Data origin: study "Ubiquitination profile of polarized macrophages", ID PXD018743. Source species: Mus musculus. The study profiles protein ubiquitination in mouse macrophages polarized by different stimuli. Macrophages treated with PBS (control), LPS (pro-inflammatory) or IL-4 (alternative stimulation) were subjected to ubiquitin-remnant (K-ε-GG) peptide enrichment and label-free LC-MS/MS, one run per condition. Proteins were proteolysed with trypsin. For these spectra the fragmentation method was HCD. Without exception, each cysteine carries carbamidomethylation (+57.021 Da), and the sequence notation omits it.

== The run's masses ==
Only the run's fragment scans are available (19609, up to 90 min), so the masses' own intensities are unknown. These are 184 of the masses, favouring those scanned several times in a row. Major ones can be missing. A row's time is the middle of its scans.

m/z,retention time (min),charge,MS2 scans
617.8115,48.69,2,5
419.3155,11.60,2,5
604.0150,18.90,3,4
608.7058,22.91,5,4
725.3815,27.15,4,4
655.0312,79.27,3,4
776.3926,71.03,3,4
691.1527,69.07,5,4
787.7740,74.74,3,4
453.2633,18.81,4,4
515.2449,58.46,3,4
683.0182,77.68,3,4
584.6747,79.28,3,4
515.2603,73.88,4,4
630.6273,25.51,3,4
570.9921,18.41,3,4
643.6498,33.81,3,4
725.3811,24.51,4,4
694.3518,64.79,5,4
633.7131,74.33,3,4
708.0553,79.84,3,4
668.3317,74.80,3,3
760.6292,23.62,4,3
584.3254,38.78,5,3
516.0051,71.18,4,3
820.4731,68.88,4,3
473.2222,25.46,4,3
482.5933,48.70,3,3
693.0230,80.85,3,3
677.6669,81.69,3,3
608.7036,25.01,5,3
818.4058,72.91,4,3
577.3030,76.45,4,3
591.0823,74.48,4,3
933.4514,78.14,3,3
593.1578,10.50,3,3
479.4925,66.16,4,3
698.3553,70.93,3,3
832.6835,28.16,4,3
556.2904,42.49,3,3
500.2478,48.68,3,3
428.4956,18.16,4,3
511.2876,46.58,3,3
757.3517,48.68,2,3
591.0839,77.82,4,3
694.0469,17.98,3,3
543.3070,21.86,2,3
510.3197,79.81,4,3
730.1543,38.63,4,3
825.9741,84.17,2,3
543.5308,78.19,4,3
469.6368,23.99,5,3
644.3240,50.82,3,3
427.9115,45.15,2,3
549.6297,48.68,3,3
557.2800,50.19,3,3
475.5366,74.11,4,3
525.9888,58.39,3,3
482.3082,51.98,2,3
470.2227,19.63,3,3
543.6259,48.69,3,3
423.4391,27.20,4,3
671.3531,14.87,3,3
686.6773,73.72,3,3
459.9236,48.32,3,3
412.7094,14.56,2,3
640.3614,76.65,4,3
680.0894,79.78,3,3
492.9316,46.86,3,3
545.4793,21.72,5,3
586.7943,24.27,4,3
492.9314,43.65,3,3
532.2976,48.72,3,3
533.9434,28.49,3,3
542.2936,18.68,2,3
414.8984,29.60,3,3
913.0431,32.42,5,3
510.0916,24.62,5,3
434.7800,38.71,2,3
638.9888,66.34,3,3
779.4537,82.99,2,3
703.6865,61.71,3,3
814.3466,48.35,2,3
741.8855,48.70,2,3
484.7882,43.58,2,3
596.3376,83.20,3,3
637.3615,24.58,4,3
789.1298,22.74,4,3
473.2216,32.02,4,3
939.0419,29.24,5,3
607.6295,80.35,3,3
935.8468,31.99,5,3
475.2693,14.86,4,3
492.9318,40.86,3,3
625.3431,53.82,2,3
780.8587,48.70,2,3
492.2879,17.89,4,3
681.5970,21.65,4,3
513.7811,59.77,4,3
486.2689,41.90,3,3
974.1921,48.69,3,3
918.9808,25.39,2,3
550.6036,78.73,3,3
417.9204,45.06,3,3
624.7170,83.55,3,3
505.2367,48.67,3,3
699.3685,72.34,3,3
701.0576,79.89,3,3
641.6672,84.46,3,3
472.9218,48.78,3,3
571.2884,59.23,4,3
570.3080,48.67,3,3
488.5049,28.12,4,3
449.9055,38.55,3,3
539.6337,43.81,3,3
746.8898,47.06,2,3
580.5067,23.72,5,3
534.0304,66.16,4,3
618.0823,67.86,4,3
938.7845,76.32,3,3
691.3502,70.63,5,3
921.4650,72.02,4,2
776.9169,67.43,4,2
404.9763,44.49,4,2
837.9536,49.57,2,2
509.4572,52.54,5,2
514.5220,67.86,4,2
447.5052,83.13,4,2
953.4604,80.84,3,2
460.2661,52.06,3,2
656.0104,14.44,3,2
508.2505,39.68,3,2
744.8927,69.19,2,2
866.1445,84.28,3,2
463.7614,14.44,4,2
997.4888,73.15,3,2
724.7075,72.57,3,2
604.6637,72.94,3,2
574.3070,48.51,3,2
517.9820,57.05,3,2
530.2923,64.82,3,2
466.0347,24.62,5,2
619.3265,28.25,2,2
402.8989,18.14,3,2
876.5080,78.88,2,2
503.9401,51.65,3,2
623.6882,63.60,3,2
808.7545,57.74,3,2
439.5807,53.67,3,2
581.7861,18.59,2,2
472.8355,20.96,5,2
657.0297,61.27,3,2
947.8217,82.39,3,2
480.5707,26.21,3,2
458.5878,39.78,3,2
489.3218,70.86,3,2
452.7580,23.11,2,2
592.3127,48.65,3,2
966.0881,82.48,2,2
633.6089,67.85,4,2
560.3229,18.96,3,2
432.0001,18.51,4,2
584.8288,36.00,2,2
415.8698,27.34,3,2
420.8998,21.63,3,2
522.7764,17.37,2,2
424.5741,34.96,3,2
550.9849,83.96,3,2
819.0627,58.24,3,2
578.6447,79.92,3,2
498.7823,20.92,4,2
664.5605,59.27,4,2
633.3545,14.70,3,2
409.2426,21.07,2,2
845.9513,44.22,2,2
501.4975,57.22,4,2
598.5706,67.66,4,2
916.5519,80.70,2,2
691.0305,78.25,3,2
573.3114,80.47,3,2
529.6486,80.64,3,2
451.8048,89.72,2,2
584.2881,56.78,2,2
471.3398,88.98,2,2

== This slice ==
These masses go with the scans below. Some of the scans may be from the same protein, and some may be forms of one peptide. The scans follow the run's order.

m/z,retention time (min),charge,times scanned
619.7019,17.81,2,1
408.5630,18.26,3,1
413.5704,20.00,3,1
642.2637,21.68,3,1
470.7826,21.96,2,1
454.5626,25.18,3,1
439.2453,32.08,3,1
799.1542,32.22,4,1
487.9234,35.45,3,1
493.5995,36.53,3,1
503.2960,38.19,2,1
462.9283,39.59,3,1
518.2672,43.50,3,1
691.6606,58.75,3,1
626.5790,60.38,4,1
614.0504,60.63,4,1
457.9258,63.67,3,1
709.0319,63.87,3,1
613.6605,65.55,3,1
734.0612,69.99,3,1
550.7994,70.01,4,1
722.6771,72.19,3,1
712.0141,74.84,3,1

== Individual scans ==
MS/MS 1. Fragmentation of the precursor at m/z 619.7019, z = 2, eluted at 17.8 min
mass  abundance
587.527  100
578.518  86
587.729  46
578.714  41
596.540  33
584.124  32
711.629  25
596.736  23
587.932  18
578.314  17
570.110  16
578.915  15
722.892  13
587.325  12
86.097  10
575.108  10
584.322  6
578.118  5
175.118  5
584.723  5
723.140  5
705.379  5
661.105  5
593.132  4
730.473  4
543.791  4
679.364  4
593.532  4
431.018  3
Matched peaks: none
Interpretation: unassigned

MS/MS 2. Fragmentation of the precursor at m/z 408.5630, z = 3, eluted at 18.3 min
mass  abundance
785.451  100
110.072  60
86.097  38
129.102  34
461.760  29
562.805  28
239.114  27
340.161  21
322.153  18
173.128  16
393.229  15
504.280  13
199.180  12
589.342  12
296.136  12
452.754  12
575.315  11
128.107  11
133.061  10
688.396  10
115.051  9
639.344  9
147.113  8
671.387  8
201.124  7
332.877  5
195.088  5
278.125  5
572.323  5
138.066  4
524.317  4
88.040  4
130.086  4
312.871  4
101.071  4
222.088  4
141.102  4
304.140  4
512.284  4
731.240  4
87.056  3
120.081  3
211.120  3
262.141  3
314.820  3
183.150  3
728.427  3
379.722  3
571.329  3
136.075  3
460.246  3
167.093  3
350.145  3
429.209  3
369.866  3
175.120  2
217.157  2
Matched peaks:
147.11 → y1 +K
262.14 → y2 +D
504.28 → y3 +K(gg)
575.32 → y4 +A
688.40 → y5 +L
785.45 → y6 +P
393.23 → y6²⁺
461.76 → y7²⁺ +H
512.28 → y8²⁺ +T
562.81 → y9²⁺ +T
201.12 → b2 +VT
129.10 → y1-H2O
130.09 → y1-NH3
452.75 → y7-H2O²⁺
173.13 → a2
211.12 → TH-CO internal
239.11 → TH internal
322.15 → TTH-H2O internal
340.16 → TTH internal
429.21 → AK(gg)D internal
524.32 → PLAK(gg) internal
639.34 → PLAK(gg)D internal
86.10 → imm. L/I
88.04 → imm. D
110.07 → imm. H
Interpretation: VTTHPLAK(gg)DK (99%)

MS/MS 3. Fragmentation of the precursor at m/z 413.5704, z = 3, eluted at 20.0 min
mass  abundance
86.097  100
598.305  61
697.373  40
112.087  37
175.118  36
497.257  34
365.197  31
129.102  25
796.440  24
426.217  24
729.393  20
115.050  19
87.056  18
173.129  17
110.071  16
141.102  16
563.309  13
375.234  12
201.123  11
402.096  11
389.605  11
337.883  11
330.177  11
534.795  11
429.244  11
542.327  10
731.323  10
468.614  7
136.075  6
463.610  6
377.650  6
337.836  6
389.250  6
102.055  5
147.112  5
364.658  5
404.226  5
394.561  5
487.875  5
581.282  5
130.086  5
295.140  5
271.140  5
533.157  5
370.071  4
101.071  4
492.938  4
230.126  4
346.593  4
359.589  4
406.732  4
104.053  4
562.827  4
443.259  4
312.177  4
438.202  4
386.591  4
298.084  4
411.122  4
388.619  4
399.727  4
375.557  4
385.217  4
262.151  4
Matched peaks:
175.12 → y1 +R
312.18 → y2 +H
426.22 → y3 +N
497.26 → y4 +A
598.31 → y5 +T
697.37 → y6 +V
796.44 → y7 +V
563.31 → y9²⁺ +SK(gg)
201.12 → b2 +LS
443.26 → b3 +K(gg)
542.33 → b4 +V
581.28 → y5-NH3
173.13 → a2
330.18 → SK(gg) internal
429.24 → SK(gg)V internal
86.10 → imm. L/I
87.06 → imm. N
110.07 → imm. H
112.09 → imm. R-NH3
Interpretation: LSK(gg)VVTANHR (99%)

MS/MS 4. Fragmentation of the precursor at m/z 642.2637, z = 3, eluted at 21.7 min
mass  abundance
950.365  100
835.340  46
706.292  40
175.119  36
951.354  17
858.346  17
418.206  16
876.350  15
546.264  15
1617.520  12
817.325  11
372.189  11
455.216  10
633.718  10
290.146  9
Matched peaks:
175.12 → y1 +R
290.15 → y2 +D
418.21 → y3 +Q
546.26 → y4 +Q
706.29 → y5 +C
835.34 → y6 +E
950.37 → y7 +D
372.19 → b2 +EK(gg)
876.35 → b6
817.33 → y6-H2O
858.35 → b6-H2O
Interpretation: EK(gg)TCQDVDECQQDR (99%)

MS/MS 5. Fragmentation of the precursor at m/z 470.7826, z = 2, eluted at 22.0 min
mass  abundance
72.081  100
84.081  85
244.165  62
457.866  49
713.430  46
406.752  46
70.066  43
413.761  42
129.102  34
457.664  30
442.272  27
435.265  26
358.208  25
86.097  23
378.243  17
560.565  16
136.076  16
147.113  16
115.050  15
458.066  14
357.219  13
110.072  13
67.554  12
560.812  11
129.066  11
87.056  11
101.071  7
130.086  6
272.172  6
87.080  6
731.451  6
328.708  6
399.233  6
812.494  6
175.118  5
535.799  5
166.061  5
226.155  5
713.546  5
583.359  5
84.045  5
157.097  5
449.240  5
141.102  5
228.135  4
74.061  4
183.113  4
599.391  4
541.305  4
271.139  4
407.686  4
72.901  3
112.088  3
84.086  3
Matched peaks:
147.11 → y1 +K
244.17 → y2 +P
358.21 → y3 +N
713.43 → y5 +K(gg)I
357.22 → y5²⁺
812.49 → y6 +V
406.75 → y6²⁺
435.27 → y7²⁺ +G
129.07 → b2 +AG
228.14 → b3 +V
583.36 → b5 +K(gg)I
129.10 → y1-H2O
130.09 → y1-NH3
226.16 → y2-H2O
101.07 → a2
157.10 → GV internal
399.23 → GVK(gg) internal
70.07 → imm. P
72.08 → imm. V
84.08 → imm. K-NH3
86.10 → imm. L/I
87.06 → imm. N
Interpretation: AGVK(gg)INPK (99%)

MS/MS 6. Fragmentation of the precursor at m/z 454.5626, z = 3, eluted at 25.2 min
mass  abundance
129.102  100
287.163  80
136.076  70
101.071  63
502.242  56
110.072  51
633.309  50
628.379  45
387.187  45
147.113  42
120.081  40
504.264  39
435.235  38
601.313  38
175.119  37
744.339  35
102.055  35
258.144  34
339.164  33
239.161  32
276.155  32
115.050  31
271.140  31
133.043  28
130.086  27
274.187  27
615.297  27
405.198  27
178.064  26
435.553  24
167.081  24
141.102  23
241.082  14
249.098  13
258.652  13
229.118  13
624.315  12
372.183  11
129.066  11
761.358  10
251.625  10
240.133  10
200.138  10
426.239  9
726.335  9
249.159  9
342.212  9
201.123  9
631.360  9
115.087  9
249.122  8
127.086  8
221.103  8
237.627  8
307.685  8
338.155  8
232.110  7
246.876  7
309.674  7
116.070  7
Matched peaks:
147.11 → y1 +K
276.16 → y2 +E
405.20 → y3 +E
504.26 → y4 +V
633.31 → y5 +E
761.36 → y6 +Q
342.21 → b2 +VK(gg)
502.24 → b3 +C
251.63 → b3²⁺
601.31 → b4 +V
129.10 → y1-H2O
130.09 → y1-NH3
258.14 → y2-H2O
387.19 → y3-H2O
615.30 → y5-H2O
744.34 → y6-NH3
372.18 → y6-H2O²⁺
101.07 → imm. Q
102.06 → imm. E
133.04 → imm. C(cam)
Interpretation: VK(gg)CVQEVEEK (99%)

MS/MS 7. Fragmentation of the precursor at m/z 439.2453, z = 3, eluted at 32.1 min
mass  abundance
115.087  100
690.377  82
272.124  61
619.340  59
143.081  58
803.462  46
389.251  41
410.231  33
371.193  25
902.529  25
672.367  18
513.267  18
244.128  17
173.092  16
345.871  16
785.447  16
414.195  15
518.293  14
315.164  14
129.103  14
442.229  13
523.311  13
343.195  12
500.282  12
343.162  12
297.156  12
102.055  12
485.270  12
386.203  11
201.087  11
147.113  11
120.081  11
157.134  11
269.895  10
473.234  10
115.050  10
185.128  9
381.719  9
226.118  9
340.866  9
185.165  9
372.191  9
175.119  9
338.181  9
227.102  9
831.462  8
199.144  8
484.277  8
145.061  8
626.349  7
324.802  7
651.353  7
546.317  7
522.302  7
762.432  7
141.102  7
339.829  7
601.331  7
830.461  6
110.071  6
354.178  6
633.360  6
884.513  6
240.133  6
Matched peaks:
690.38 → y5
803.46 → y6 +L
902.53 → y7 +V
414.20 → b4
513.27 → b5 +V
626.35 → b6 +L
244.13 → y1-NH3
372.19 → y2-H2O
672.37 → y5-H2O
785.45 → y6-H2O
884.51 → y7-H2O
500.28 → y8-H2O²⁺
386.20 → a4
485.27 → a5
102.06 → imm. E
Interpretation: LNADVLKTAEK(gg) (75%); LNADVLK(gg)TAEK (15%)

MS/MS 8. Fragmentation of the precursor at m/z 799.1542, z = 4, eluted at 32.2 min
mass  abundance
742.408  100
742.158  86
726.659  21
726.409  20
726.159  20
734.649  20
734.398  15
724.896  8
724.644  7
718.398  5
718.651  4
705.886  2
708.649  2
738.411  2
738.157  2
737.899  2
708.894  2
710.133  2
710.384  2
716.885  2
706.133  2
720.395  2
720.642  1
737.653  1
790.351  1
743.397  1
Matched peaks: none
Interpretation: no reliable match

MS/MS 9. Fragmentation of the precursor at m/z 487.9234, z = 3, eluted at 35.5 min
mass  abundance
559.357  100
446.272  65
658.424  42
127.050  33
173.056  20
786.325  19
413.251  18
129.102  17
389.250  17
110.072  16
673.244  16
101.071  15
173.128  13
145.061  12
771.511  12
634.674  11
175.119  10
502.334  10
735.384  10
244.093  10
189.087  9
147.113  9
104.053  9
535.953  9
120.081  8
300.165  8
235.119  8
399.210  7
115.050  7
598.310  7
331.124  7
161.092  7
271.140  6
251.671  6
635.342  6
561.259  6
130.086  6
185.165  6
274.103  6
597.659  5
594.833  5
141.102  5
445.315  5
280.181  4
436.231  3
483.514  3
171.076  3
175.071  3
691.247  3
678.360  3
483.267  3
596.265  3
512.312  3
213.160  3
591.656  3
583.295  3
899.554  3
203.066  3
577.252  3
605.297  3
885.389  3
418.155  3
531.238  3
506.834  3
Matched peaks:
147.11 → y1 +K
389.25 → y2 +K(gg)
446.27 → y3 +G
559.36 → y4 +L
280.18 → y4²⁺
658.42 → y5 +V
771.51 → y6 +L
594.83 → y10²⁺
173.06 → b2 +GD
274.10 → b3 +T
691.25 → b7
129.10 → y1-H2O
130.09 → y1-NH3
673.24 → b7-H2O
786.33 → b8-H2O
885.39 → b9-H2O
145.06 → a2
161.09 → TS-CO internal
171.08 → TS-H2O internal
175.07 → SS internal
185.17 → LV-CO internal
189.09 → TS internal
203.07 → SD internal
213.16 → LV internal
244.09 → DQ internal
300.17 → GK(gg) internal
331.12 → SDQ internal
413.25 → LGK(gg) internal
418.16 → SSDQ internal
101.07 → imm. Q
Interpretation: GDTSSDQLVLGK(gg)K (99%)

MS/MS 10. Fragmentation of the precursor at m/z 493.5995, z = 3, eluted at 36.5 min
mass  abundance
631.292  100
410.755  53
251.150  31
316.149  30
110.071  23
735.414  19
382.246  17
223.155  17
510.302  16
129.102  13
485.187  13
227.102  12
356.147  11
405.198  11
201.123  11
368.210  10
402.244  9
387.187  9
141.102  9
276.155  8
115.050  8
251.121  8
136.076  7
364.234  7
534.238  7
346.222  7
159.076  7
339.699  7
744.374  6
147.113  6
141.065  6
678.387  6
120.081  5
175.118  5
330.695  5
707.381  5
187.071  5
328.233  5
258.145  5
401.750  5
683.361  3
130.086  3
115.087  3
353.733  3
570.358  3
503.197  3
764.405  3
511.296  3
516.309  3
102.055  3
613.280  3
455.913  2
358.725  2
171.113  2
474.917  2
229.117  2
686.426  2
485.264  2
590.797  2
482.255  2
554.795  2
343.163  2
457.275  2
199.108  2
Matched peaks:
147.11 → y1 +K
276.16 → y2 +E
405.20 → y3 +E
534.24 → y4 +E
631.29 → y5 +P
316.15 → y5²⁺
744.37 → y6 +I
251.15 → b2 +HL
364.23 → b3 +L
735.41 → b5 +EK(gg)
368.21 → b5²⁺
129.10 → y1-H2O
130.09 → y1-NH3
258.15 → y2-H2O
387.19 → y3-H2O
613.28 → y5-H2O
346.22 → b3-H2O
223.16 → a2
199.11 → PE-CO internal
227.10 → PE internal
356.15 → PEE internal
485.19 → PEEE internal
102.06 → imm. E
110.07 → imm. H
Interpretation: HLLEK(gg)IPEEEK (99%)

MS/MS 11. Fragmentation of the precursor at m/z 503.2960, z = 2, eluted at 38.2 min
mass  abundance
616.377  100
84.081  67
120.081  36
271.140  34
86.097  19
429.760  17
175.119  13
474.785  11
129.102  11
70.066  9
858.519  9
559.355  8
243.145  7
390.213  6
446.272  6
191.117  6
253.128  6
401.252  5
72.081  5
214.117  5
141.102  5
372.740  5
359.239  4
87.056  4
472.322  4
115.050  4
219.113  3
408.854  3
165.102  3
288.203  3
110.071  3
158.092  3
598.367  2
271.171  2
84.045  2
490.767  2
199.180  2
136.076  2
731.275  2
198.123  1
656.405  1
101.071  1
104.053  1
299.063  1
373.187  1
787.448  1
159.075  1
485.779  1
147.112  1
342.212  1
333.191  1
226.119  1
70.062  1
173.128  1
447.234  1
Matched peaks:
175.12 → y1 +R
288.20 → y2 +L
359.24 → y3 +A
472.32 → y4 +L
559.36 → y5 +S
616.38 → y6 +G
858.52 → y7 +K(gg)
429.76 → y7²⁺
390.21 → b2 +FK(gg)
447.23 → b3 +G
158.09 → y1-NH3
342.21 → y3-NH3
598.37 → y6-H2O
373.19 → b2-NH3
86.10 → imm. L/I
120.08 → imm. F
Interpretation: FK(gg)GSLALR (99%)

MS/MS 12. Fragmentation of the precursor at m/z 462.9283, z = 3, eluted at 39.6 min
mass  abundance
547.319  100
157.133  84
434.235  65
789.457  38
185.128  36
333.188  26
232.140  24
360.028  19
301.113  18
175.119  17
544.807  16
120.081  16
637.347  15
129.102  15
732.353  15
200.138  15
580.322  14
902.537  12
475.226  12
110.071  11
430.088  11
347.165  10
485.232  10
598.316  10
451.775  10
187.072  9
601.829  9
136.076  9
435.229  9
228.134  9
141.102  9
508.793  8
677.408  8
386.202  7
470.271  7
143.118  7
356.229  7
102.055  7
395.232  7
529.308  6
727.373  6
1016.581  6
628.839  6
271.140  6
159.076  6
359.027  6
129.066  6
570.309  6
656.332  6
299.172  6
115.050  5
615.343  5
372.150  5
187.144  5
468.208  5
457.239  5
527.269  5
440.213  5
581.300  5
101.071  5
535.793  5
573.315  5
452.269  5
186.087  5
Matched peaks:
175.12 → y1 +R
232.14 → y2 +G
333.19 → y3 +T
434.24 → y4 +T
547.32 → y5 +L
789.46 → y6 +K(gg)
395.23 → y6²⁺
902.54 → y7 +L
451.78 → y7²⁺
1016.58 → y8 +N
508.79 → y8²⁺
573.32 → y9²⁺ +E
601.83 → y10²⁺ +G
637.35 → y11²⁺ +A
185.13 → b2 +LA
485.23 → b5 +GEN
598.32 → b6 +L
529.31 → y5-H2O
628.84 → y11-NH3²⁺
468.21 → b5-NH3
157.13 → a2
457.24 → a5
101.07 → AG-CO internal
129.07 → AG internal
159.08 → TG internal
187.07 → GE internal
200.14 → NL-CO internal
228.13 → NL internal
301.11 → GEN internal
356.23 → LK(gg) internal
372.15 → AGEN internal
470.27 → NLK(gg) internal
102.06 → imm. E
Interpretation: LAGENLK(gg)LTTGR (99%)

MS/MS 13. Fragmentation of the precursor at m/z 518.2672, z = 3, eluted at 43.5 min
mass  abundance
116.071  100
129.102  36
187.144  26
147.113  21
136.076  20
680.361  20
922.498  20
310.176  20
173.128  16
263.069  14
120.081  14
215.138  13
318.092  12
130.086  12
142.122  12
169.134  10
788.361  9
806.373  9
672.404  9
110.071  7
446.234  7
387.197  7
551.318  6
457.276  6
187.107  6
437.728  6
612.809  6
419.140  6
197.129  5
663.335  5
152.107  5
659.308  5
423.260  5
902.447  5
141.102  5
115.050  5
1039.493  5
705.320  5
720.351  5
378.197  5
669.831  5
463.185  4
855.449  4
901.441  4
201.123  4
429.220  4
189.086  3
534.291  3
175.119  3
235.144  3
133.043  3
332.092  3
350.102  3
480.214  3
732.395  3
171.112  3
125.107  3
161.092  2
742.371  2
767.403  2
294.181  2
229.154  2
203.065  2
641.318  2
Matched peaks:
147.11 → y1 +K
310.18 → y2 +Y
423.26 → y3 +I
551.32 → y4 +Q
680.36 → y5 +E
922.50 → y6 +K(gg)
669.83 → y10²⁺
720.35 → y11²⁺ +T
215.14 → b2 +LT
129.10 → y1-H2O
130.09 → y1-NH3
534.29 → y4-NH3
663.34 → y5-NH3
197.13 → b2-H2O
187.14 → a2
318.09 → SDD internal
419.14 → TSDD internal
136.08 → imm. Y
Interpretation: LTSDDVK(gg)EQIYK (99%)

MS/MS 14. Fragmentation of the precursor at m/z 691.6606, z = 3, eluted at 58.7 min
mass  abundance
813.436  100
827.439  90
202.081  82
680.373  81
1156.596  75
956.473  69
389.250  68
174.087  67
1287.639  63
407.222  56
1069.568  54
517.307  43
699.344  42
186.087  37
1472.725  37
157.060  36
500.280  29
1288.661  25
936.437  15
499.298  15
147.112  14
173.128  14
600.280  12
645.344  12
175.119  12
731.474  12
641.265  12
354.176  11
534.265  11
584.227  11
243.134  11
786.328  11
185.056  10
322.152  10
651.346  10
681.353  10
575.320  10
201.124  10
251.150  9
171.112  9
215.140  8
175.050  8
Matched peaks:
147.11 → y1 +K
389.25 → y2 +K(gg)
517.31 → y3 +Q
680.37 → y4 +Y
827.44 → y5 +F
956.47 → y6 +E
1069.57 → y7 +L
1156.60 → y8 +S
1287.64 → y9 +M
1472.73 → y11 +GQ
936.44 → y16²⁺
202.08 → b2 +NS
786.33 → b9
499.30 → y3-H2O
500.28 → y3-NH3
699.34 → y10-H2O²⁺
185.06 → b2-NH3
584.23 → b7-NH3
174.09 → a2
171.11 → GL internal
173.13 → SL-CO internal
186.09 → GQ internal
201.12 → SL internal
215.14 → LE-CO internal
243.13 → LE internal
534.27 → YQK(gg) internal
Interpretation: NSGGDGLGQMSLEFYQK(gg)K (99%)

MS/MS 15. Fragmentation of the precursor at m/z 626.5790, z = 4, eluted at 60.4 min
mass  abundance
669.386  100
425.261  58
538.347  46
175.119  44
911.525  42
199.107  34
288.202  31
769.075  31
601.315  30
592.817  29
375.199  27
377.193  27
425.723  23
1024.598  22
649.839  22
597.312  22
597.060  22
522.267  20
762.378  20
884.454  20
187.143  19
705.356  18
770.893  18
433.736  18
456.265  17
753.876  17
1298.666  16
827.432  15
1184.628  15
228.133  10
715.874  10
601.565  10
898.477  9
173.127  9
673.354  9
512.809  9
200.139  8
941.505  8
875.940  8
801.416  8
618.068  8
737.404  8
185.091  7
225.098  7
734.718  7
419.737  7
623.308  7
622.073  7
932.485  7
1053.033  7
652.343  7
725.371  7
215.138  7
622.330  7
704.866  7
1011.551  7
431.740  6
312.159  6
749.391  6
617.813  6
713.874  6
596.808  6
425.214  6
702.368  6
Matched peaks:
175.12 → y1 +R
288.20 → y2 +I
425.26 → y3 +H
538.35 → y4 +L
669.39 → y5 +M
911.53 → y6 +K(gg)
456.27 → y6²⁺
1024.60 → y7 +L
512.81 → y7²⁺
1184.63 → y8 +C
592.82 → y8²⁺
1298.67 → y9 +N
649.84 → y9²⁺
713.87 → y10²⁺ +Q
770.89 → y11²⁺ +N
827.43 → y12²⁺ +L
884.45 → y13²⁺ +N
673.35 → y15³⁺ +HL
1053.03 → y16²⁺ +S
702.37 → y16³⁺
769.08 → y18³⁺ +SL
801.42 → y19³⁺ +P
601.32 → y19⁴⁺
199.11 → b2 +TP
623.31 → b6
312.16 → b6²⁺
425.72 → b8²⁺ +LN
705.36 → y10-NH3²⁺
762.38 → y11-NH3²⁺
875.94 → y13-NH3²⁺
932.49 → y14-NH3²⁺
622.07 → parent-H2O⁴⁺
622.33 → parent-NH3⁴⁺
185.09 → PS internal
200.14 → LN-CO internal
225.10 → SH internal
228.13 → LN internal
425.21 → SLSH internal
522.27 → PSLSH internal
601.57 → y19⁴⁺ isotope
Interpretation: TPSLSHLNLNQNCLK(gg)MLHIR (99%)

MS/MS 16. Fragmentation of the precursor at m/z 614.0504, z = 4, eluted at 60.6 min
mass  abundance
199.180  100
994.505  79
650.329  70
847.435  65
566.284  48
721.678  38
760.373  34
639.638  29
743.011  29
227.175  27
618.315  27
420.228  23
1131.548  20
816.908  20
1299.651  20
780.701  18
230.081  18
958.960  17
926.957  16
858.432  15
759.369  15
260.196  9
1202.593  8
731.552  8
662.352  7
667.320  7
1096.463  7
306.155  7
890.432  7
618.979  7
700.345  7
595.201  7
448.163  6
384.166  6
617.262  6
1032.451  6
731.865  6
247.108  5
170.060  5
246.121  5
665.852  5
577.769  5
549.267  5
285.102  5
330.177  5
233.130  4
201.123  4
Matched peaks:
260.20 → y2 +LK
420.23 → y3 +C
549.27 → y4 +E
662.35 → y5 +L
847.44 → y7 +GQ
994.51 → y8 +F
1131.55 → y9 +H
566.28 → y9²⁺
1202.59 → y10 +A
1299.65 → y11 +P
650.33 → y11²⁺
731.87 → y12²⁺ +Y
760.37 → y13²⁺ +G
816.91 → y14²⁺ +L
890.43 → y15²⁺ +M(ox)
958.96 → y16²⁺ +H
639.64 → y16³⁺
743.01 → y18³⁺ +YM(ox)
780.70 → y19³⁺ +L
227.18 → b2 +LL
577.77 → b9²⁺
858.43 → y15-CH4SO²⁺
926.96 → y16-CH4SO²⁺
199.18 → a2
285.10 → M(ox)H internal
306.16 → PAH internal
448.16 → YM(ox)H internal
595.20 → YM(ox)HM(ox) internal
Interpretation: LLYM(ox)HM(ox)LGYPAHFGQLECLK (99%)

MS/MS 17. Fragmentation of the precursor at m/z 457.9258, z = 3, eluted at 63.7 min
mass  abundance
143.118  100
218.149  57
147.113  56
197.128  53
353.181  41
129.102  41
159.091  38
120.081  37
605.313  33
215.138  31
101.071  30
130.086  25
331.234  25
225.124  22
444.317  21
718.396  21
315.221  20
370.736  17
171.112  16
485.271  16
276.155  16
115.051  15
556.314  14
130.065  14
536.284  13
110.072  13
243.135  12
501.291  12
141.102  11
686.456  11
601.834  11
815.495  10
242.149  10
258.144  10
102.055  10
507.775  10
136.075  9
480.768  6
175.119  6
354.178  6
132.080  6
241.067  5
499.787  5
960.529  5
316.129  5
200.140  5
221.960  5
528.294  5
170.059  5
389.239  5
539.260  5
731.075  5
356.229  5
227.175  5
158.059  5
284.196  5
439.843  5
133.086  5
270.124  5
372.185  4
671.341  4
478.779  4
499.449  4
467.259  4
Matched peaks:
147.11 → y1 +K
218.15 → y2 +A
331.23 → y3 +I
444.32 → y4 +L
686.46 → y5 +K(gg)
815.50 → y6 +E
501.29 → y7²⁺ +W
243.14 → b2 +EL
129.10 → y1-H2O
130.09 → y1-NH3
200.14 → y2-H2O
556.31 → y8-H2O²⁺
225.12 → b2-H2O
353.18 → b3-H2O
539.26 → b4-H2O
102.06 → a1
215.14 → a2
467.26 → EK(gg)L-H2O internal
485.27 → EK(gg)L internal
101.07 → imm. Q
159.09 → imm. W
Interpretation: ELQWEK(gg)LIAK (99%)

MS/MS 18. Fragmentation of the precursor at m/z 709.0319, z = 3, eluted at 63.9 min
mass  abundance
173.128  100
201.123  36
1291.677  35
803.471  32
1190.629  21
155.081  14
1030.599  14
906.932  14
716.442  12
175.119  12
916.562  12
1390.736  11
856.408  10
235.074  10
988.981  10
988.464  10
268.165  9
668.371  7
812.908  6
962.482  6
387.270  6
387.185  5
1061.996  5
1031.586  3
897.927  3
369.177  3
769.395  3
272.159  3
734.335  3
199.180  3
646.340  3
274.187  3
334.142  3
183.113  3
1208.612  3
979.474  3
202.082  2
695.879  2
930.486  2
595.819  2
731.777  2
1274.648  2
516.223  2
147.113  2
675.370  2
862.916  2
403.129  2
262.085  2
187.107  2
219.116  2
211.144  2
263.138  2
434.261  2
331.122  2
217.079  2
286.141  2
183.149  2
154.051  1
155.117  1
Matched peaks:
175.12 → y1 +R
274.19 → y2 +V
387.27 → y3 +I
716.44 → y5 +SK(gg)
803.47 → y6 +S
916.56 → y7 +L
1030.60 → y8 +N
1190.63 → y9 +C
595.82 → y9²⁺
1291.68 → y10 +T
646.34 → y10²⁺
1390.74 → y11 +V
695.88 → y11²⁺
769.40 → y12²⁺ +M(ox)
812.91 → y13²⁺ +S
962.48 → y16²⁺ +ADL
201.12 → b2 +TV
272.16 → b3 +A
387.19 → b4 +D
734.34 → b7 +LSM(ox)
1274.65 → y10-NH3
930.49 → y16-CH4SO²⁺
183.11 → b2-H2O
369.18 → b4-H2O
173.13 → a2
235.07 → SM(ox) internal
262.09 → TC internal
286.14 → VAD internal
334.14 → SM(ox)V internal
Interpretation: TVADLSM(ox)VTCNLSSK(gg)IVR isolated at M+1 (99%)

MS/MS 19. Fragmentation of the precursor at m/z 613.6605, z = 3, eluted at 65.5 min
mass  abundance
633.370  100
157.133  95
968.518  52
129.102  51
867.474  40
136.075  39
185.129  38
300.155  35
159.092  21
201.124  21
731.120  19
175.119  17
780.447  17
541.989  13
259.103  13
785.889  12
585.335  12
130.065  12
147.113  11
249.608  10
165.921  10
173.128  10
Matched peaks:
147.11 → y1 +K
633.37 → y4 +PK(gg)F
780.45 → y5 +F
867.47 → y6 +S
968.52 → y7 +T
185.13 → b2 +AL
300.16 → b3 +D
129.10 → y1-H2O
157.13 → a2
173.13 → LS-CO internal
201.12 → LS internal
259.10 → SGN internal
Interpretation: ALDLSGNSLTSFPK(gg)FK (90%)

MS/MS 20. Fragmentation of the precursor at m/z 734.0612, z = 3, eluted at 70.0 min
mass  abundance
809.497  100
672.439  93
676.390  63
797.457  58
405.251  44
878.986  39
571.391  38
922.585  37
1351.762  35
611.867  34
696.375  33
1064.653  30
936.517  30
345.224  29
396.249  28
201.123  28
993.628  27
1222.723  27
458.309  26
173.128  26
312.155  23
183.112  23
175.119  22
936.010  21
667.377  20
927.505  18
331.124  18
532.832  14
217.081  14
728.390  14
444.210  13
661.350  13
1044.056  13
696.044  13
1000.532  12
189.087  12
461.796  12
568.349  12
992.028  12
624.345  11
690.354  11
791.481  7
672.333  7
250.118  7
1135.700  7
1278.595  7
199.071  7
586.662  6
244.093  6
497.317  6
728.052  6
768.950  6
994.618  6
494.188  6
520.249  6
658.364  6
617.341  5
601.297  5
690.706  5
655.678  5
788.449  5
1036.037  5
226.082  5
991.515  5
Matched peaks:
175.12 → y1 +R
345.22 → y3 +GL
458.31 → y4 +L
571.39 → y5 +L
672.44 → y6 +T
809.50 → y7 +H
405.25 → y7²⁺
922.59 → y8 +L
461.80 → y8²⁺
993.63 → y9 +A
497.32 → y9²⁺
1064.65 → y10 +A
532.83 → y10²⁺
1135.70 → y11 +A
568.35 → y11²⁺
1222.72 → y12 +S
611.87 → y12²⁺
1351.76 → y13 +E
676.39 → y13²⁺
797.46 → y14²⁺ +K(gg)
878.99 → y15²⁺ +Y
936.01 → y16²⁺ +N
624.35 → y16³⁺
1000.53 → y17²⁺ +E
1044.06 → y18²⁺ +S
201.12 → b2 +LS
444.21 → b4 +EN
1278.60 → b11
791.48 → y7-H2O
396.25 → y7-H2O²⁺
667.38 → y13-H2O²⁺
788.45 → y14-H2O²⁺
927.51 → y16-NH3²⁺
991.52 → y17-H2O²⁺
992.03 → y17-NH3²⁺
183.11 → b2-H2O
312.16 → b3-H2O
173.13 → a2
728.05 → parent-H2O³⁺
728.39 → parent-NH3³⁺
189.09 → SE-CO internal
199.07 → SE-H2O internal
217.08 → SE internal
226.08 → EN-H2O internal
244.09 → EN internal
331.12 → SEN internal
494.19 → SENY internal
520.25 → NYK(gg) internal
936.52 → y16²⁺ isotope
Interpretation: LSENYK(gg)ESAAALHTLLGLR (99%)

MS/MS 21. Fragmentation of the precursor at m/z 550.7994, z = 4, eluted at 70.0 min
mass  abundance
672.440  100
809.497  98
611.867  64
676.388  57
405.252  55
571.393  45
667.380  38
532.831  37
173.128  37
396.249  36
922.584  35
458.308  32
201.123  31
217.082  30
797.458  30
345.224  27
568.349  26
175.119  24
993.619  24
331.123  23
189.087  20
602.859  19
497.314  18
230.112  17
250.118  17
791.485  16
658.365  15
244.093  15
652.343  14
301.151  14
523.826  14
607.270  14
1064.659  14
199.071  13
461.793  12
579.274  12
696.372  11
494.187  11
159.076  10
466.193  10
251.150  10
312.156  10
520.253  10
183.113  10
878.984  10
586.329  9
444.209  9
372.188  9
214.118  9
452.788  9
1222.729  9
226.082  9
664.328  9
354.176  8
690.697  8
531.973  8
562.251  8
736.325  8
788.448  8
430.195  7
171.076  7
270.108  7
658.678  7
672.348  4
The same neutral mass as scan 20, at another charge and at about the same time. The peaks in common include that scan's y10, y10²⁺, y11²⁺, y12, y12²⁺, y13²⁺, y14²⁺ and y15²⁺.
Matched peaks:
175.12 → y1 +R
345.22 → y3 +GL
458.31 → y4 +L
571.39 → y5 +L
672.44 → y6 +T
809.50 → y7 +H
405.25 → y7²⁺
922.58 → y8 +L
461.79 → y8²⁺
993.62 → y9 +A
497.31 → y9²⁺
1064.66 → y10 +A
532.83 → y10²⁺
568.35 → y11²⁺ +A
1222.73 → y12 +S
611.87 → y12²⁺
676.39 → y13²⁺ +E
797.46 → y14²⁺ +K(gg)
531.97 → y14³⁺
878.98 → y15²⁺ +Y
586.33 → y15³⁺
696.37 → y18³⁺ +SEN
201.12 → b2 +LS
444.21 → b4 +EN
607.27 → b5 +Y
791.49 → y7-H2O
396.25 → y7-H2O²⁺
452.79 → y8-H2O²⁺
523.83 → y10-H2O²⁺
602.86 → y12-H2O²⁺
667.38 → y13-H2O²⁺
788.45 → y14-H2O²⁺
183.11 → b2-H2O
312.16 → b3-H2O
173.13 → a2
579.27 → a5
159.08 → SA internal
189.09 → SE-CO internal
199.07 → SE-H2O internal
214.12 → AAA internal
217.08 → SE internal
226.08 → EN-H2O internal
230.11 → SAA internal
244.09 → EN internal
251.15 → LH internal
301.15 → SAAA internal
331.12 → SEN internal
354.18 → K(gg)E-H2O internal
372.19 → K(gg)E internal
494.19 → SENY internal
520.25 → NYK(gg) internal
Interpretation: LSENYK(gg)ESAAALHTLLGLR (99%)

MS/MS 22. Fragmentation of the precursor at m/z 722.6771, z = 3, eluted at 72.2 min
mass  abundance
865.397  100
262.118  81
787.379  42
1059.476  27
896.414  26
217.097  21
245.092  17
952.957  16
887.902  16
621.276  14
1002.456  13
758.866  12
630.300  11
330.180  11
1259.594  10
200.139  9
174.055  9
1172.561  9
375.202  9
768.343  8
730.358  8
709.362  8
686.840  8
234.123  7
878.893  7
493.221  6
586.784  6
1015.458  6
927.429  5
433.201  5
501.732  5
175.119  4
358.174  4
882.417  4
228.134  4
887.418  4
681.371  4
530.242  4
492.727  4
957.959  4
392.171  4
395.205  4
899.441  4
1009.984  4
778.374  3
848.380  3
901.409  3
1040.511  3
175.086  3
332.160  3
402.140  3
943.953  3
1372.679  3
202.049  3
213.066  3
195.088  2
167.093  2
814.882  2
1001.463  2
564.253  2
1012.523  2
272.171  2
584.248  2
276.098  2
Matched peaks:
175.12 → y1 +R
392.17 → y3 +GC
493.22 → y4 +T
564.25 → y5 +A
621.28 → y6 +G
768.34 → y7 +F
865.40 → y8 +P
433.20 → y8²⁺
1002.46 → y9 +H
501.73 → y9²⁺
1059.48 → y10 +G
530.24 → y10²⁺
1172.56 → y11 +L
586.78 → y11²⁺
1259.59 → y12 +S
630.30 → y12²⁺
1372.68 → y13 +L
686.84 → y13²⁺
730.36 → y14²⁺ +S
758.87 → y15²⁺ +G
787.38 → y16²⁺ +G
896.41 → y17²⁺ +W(diox)
952.96 → y18²⁺ +I
1009.98 → y19²⁺ +N
262.12 → b2 +FN
375.20 → b3 +I
492.73 → y9-H2O²⁺
778.37 → y16-H2O²⁺
887.90 → y17-NH3²⁺
943.95 → y18-H2O²⁺
1001.46 → y19-NH3²⁺
245.09 → b2-NH3
358.17 → b3-NH3
234.12 → a2
167.09 → GH-CO internal
195.09 → GH internal
200.14 → NI-CO internal
228.13 → NI internal
276.10 → W(diox)G internal
332.16 → IW(diox) internal
395.21 → SLGH internal
Interpretation: FNIW(diox)GGSLSLGHPFGATGCR (90%)

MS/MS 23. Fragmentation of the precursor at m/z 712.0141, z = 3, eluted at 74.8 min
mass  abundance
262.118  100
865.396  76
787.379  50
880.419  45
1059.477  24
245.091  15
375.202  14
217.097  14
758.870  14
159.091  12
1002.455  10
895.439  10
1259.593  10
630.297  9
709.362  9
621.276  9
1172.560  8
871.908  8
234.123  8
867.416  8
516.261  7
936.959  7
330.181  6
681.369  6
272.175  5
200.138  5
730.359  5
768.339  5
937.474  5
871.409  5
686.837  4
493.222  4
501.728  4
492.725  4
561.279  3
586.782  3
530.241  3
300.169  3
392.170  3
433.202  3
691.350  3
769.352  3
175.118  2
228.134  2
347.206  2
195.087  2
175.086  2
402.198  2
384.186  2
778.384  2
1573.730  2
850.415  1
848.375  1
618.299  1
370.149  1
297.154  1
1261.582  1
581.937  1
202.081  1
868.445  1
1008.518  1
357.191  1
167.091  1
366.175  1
Against scan 22, this peptide measures about 31.99 Da lighter. Shared peaks include that scan's y11, y11²⁺, y12, y12²⁺, y13²⁺, y14²⁺, y15²⁺ and y16²⁺. Shifted by that mass, divided by the ion's charge: that scan's y17²⁺ to 880.42, y18²⁺ to 936.96.
Matched peaks:
175.12 → y1 +R
392.17 → y3 +GC
493.22 → y4 +T
621.28 → y6 +GA
768.34 → y7 +F
865.40 → y8 +P
433.20 → y8²⁺
1002.46 → y9 +H
501.73 → y9²⁺
1059.48 → y10 +G
530.24 → y10²⁺
1172.56 → y11 +L
586.78 → y11²⁺
1259.59 → y12 +S
630.30 → y12²⁺
686.84 → y13²⁺ +L
730.36 → y14²⁺ +S
758.87 → y15²⁺ +G
787.38 → y16²⁺ +G
880.42 → y17²⁺ +W
936.96 → y18²⁺ +I
262.12 → b2 +FN
375.20 → b3 +I
561.28 → b4 +W
618.30 → b5 +G
848.38 → y8-NH3
492.73 → y9-H2O²⁺
871.41 → y17-H2O²⁺
871.91 → y17-NH3²⁺
245.09 → b2-NH3
357.19 → b3-H2O
234.12 → a2
347.21 → a3
167.09 → GH-CO internal
195.09 → GH internal
200.14 → NI-CO internal
202.08 → GGS internal
228.13 → NI internal
272.18 → IW-CO internal
300.17 → IW internal
159.09 → imm. W
Interpretation: FNIWGGSLSLGHPFGATGCR (99%)

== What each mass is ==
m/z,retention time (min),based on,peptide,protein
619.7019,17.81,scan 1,not assigned,-
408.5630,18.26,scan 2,VTTHPLAK(gg)DK,Park7
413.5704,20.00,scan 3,LSK(gg)VVTANHR,Gapvd1
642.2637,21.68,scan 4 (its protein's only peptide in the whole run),EK(gg)TCQDVDECQQDR,Gas6 (rests on one peptide)
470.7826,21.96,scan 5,AGVK(gg)INPK,Glud1
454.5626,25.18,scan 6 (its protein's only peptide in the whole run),VK(gg)CVQEVEEK,Pdcd7 (rests on one peptide)
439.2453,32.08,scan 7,LNADVLKTAEK(gg) (site uncertain),Gapvd1
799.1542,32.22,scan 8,not assigned,-
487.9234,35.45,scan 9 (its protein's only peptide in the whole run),GDTSSDQLVLGK(gg)K,Itpripl1 (rests on one peptide)
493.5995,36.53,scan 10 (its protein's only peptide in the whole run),HLLEK(gg)IPEEEK,Irf9 (rests on one peptide)
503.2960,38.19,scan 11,FK(gg)GSLALR,Nrros
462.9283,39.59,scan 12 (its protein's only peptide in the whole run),LAGENLK(gg)LTTGR,Dcaf12 (rests on one peptide)
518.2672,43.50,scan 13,LTSDDVK(gg)EQIYK,Rps13
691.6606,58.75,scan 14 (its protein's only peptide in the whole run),NSGGDGLGQMSLEFYQK(gg)K,Atg101 (rests on one peptide)
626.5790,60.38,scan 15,TPSLSHLNLNQNCLK(gg)MLHIR,Nrros
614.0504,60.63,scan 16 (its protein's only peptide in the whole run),LLYM(ox)HM(ox)LGYPAHFGQLECLK,Ap1g1 (rests on one peptide)
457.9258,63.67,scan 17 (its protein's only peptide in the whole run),ELQWEK(gg)LIAK,Focad (rests on one peptide)
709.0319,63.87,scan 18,TVADLSM(ox)VTCNLSSK(gg)IVR isolated at M+1,Nrros
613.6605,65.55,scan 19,ALDLSGNSLTSFPK(gg)FK,Nrros
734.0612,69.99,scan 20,LSENYK(gg)ESAAALHTLLGLR,Nrros
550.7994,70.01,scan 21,LSENYK(gg)ESAAALHTLLGLR,Nrros
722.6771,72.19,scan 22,FNIW(diox)GGSLSLGHPFGATGCR,Hadhb
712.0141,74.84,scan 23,FNIWGGSLSLGHPFGATGCR,Hadhb

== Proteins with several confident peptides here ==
- Scans 3 and 7: 2 peptides of GTPase-activating protein and VPS9 domain-containing protein 1 (Gapvd1, Q6PAR5). These scans cover residues 30-40 and 1331-1340 of its 1458 residues.
- Scans 11, 15, 18, 19, 20 and 21: 5 peptides of Transforming growth factor beta activator LRRC33 (Nrros, Q8BMT4). These scans cover residues 117-135, 351-370, 540-561 and 613-630 of its 693 residues.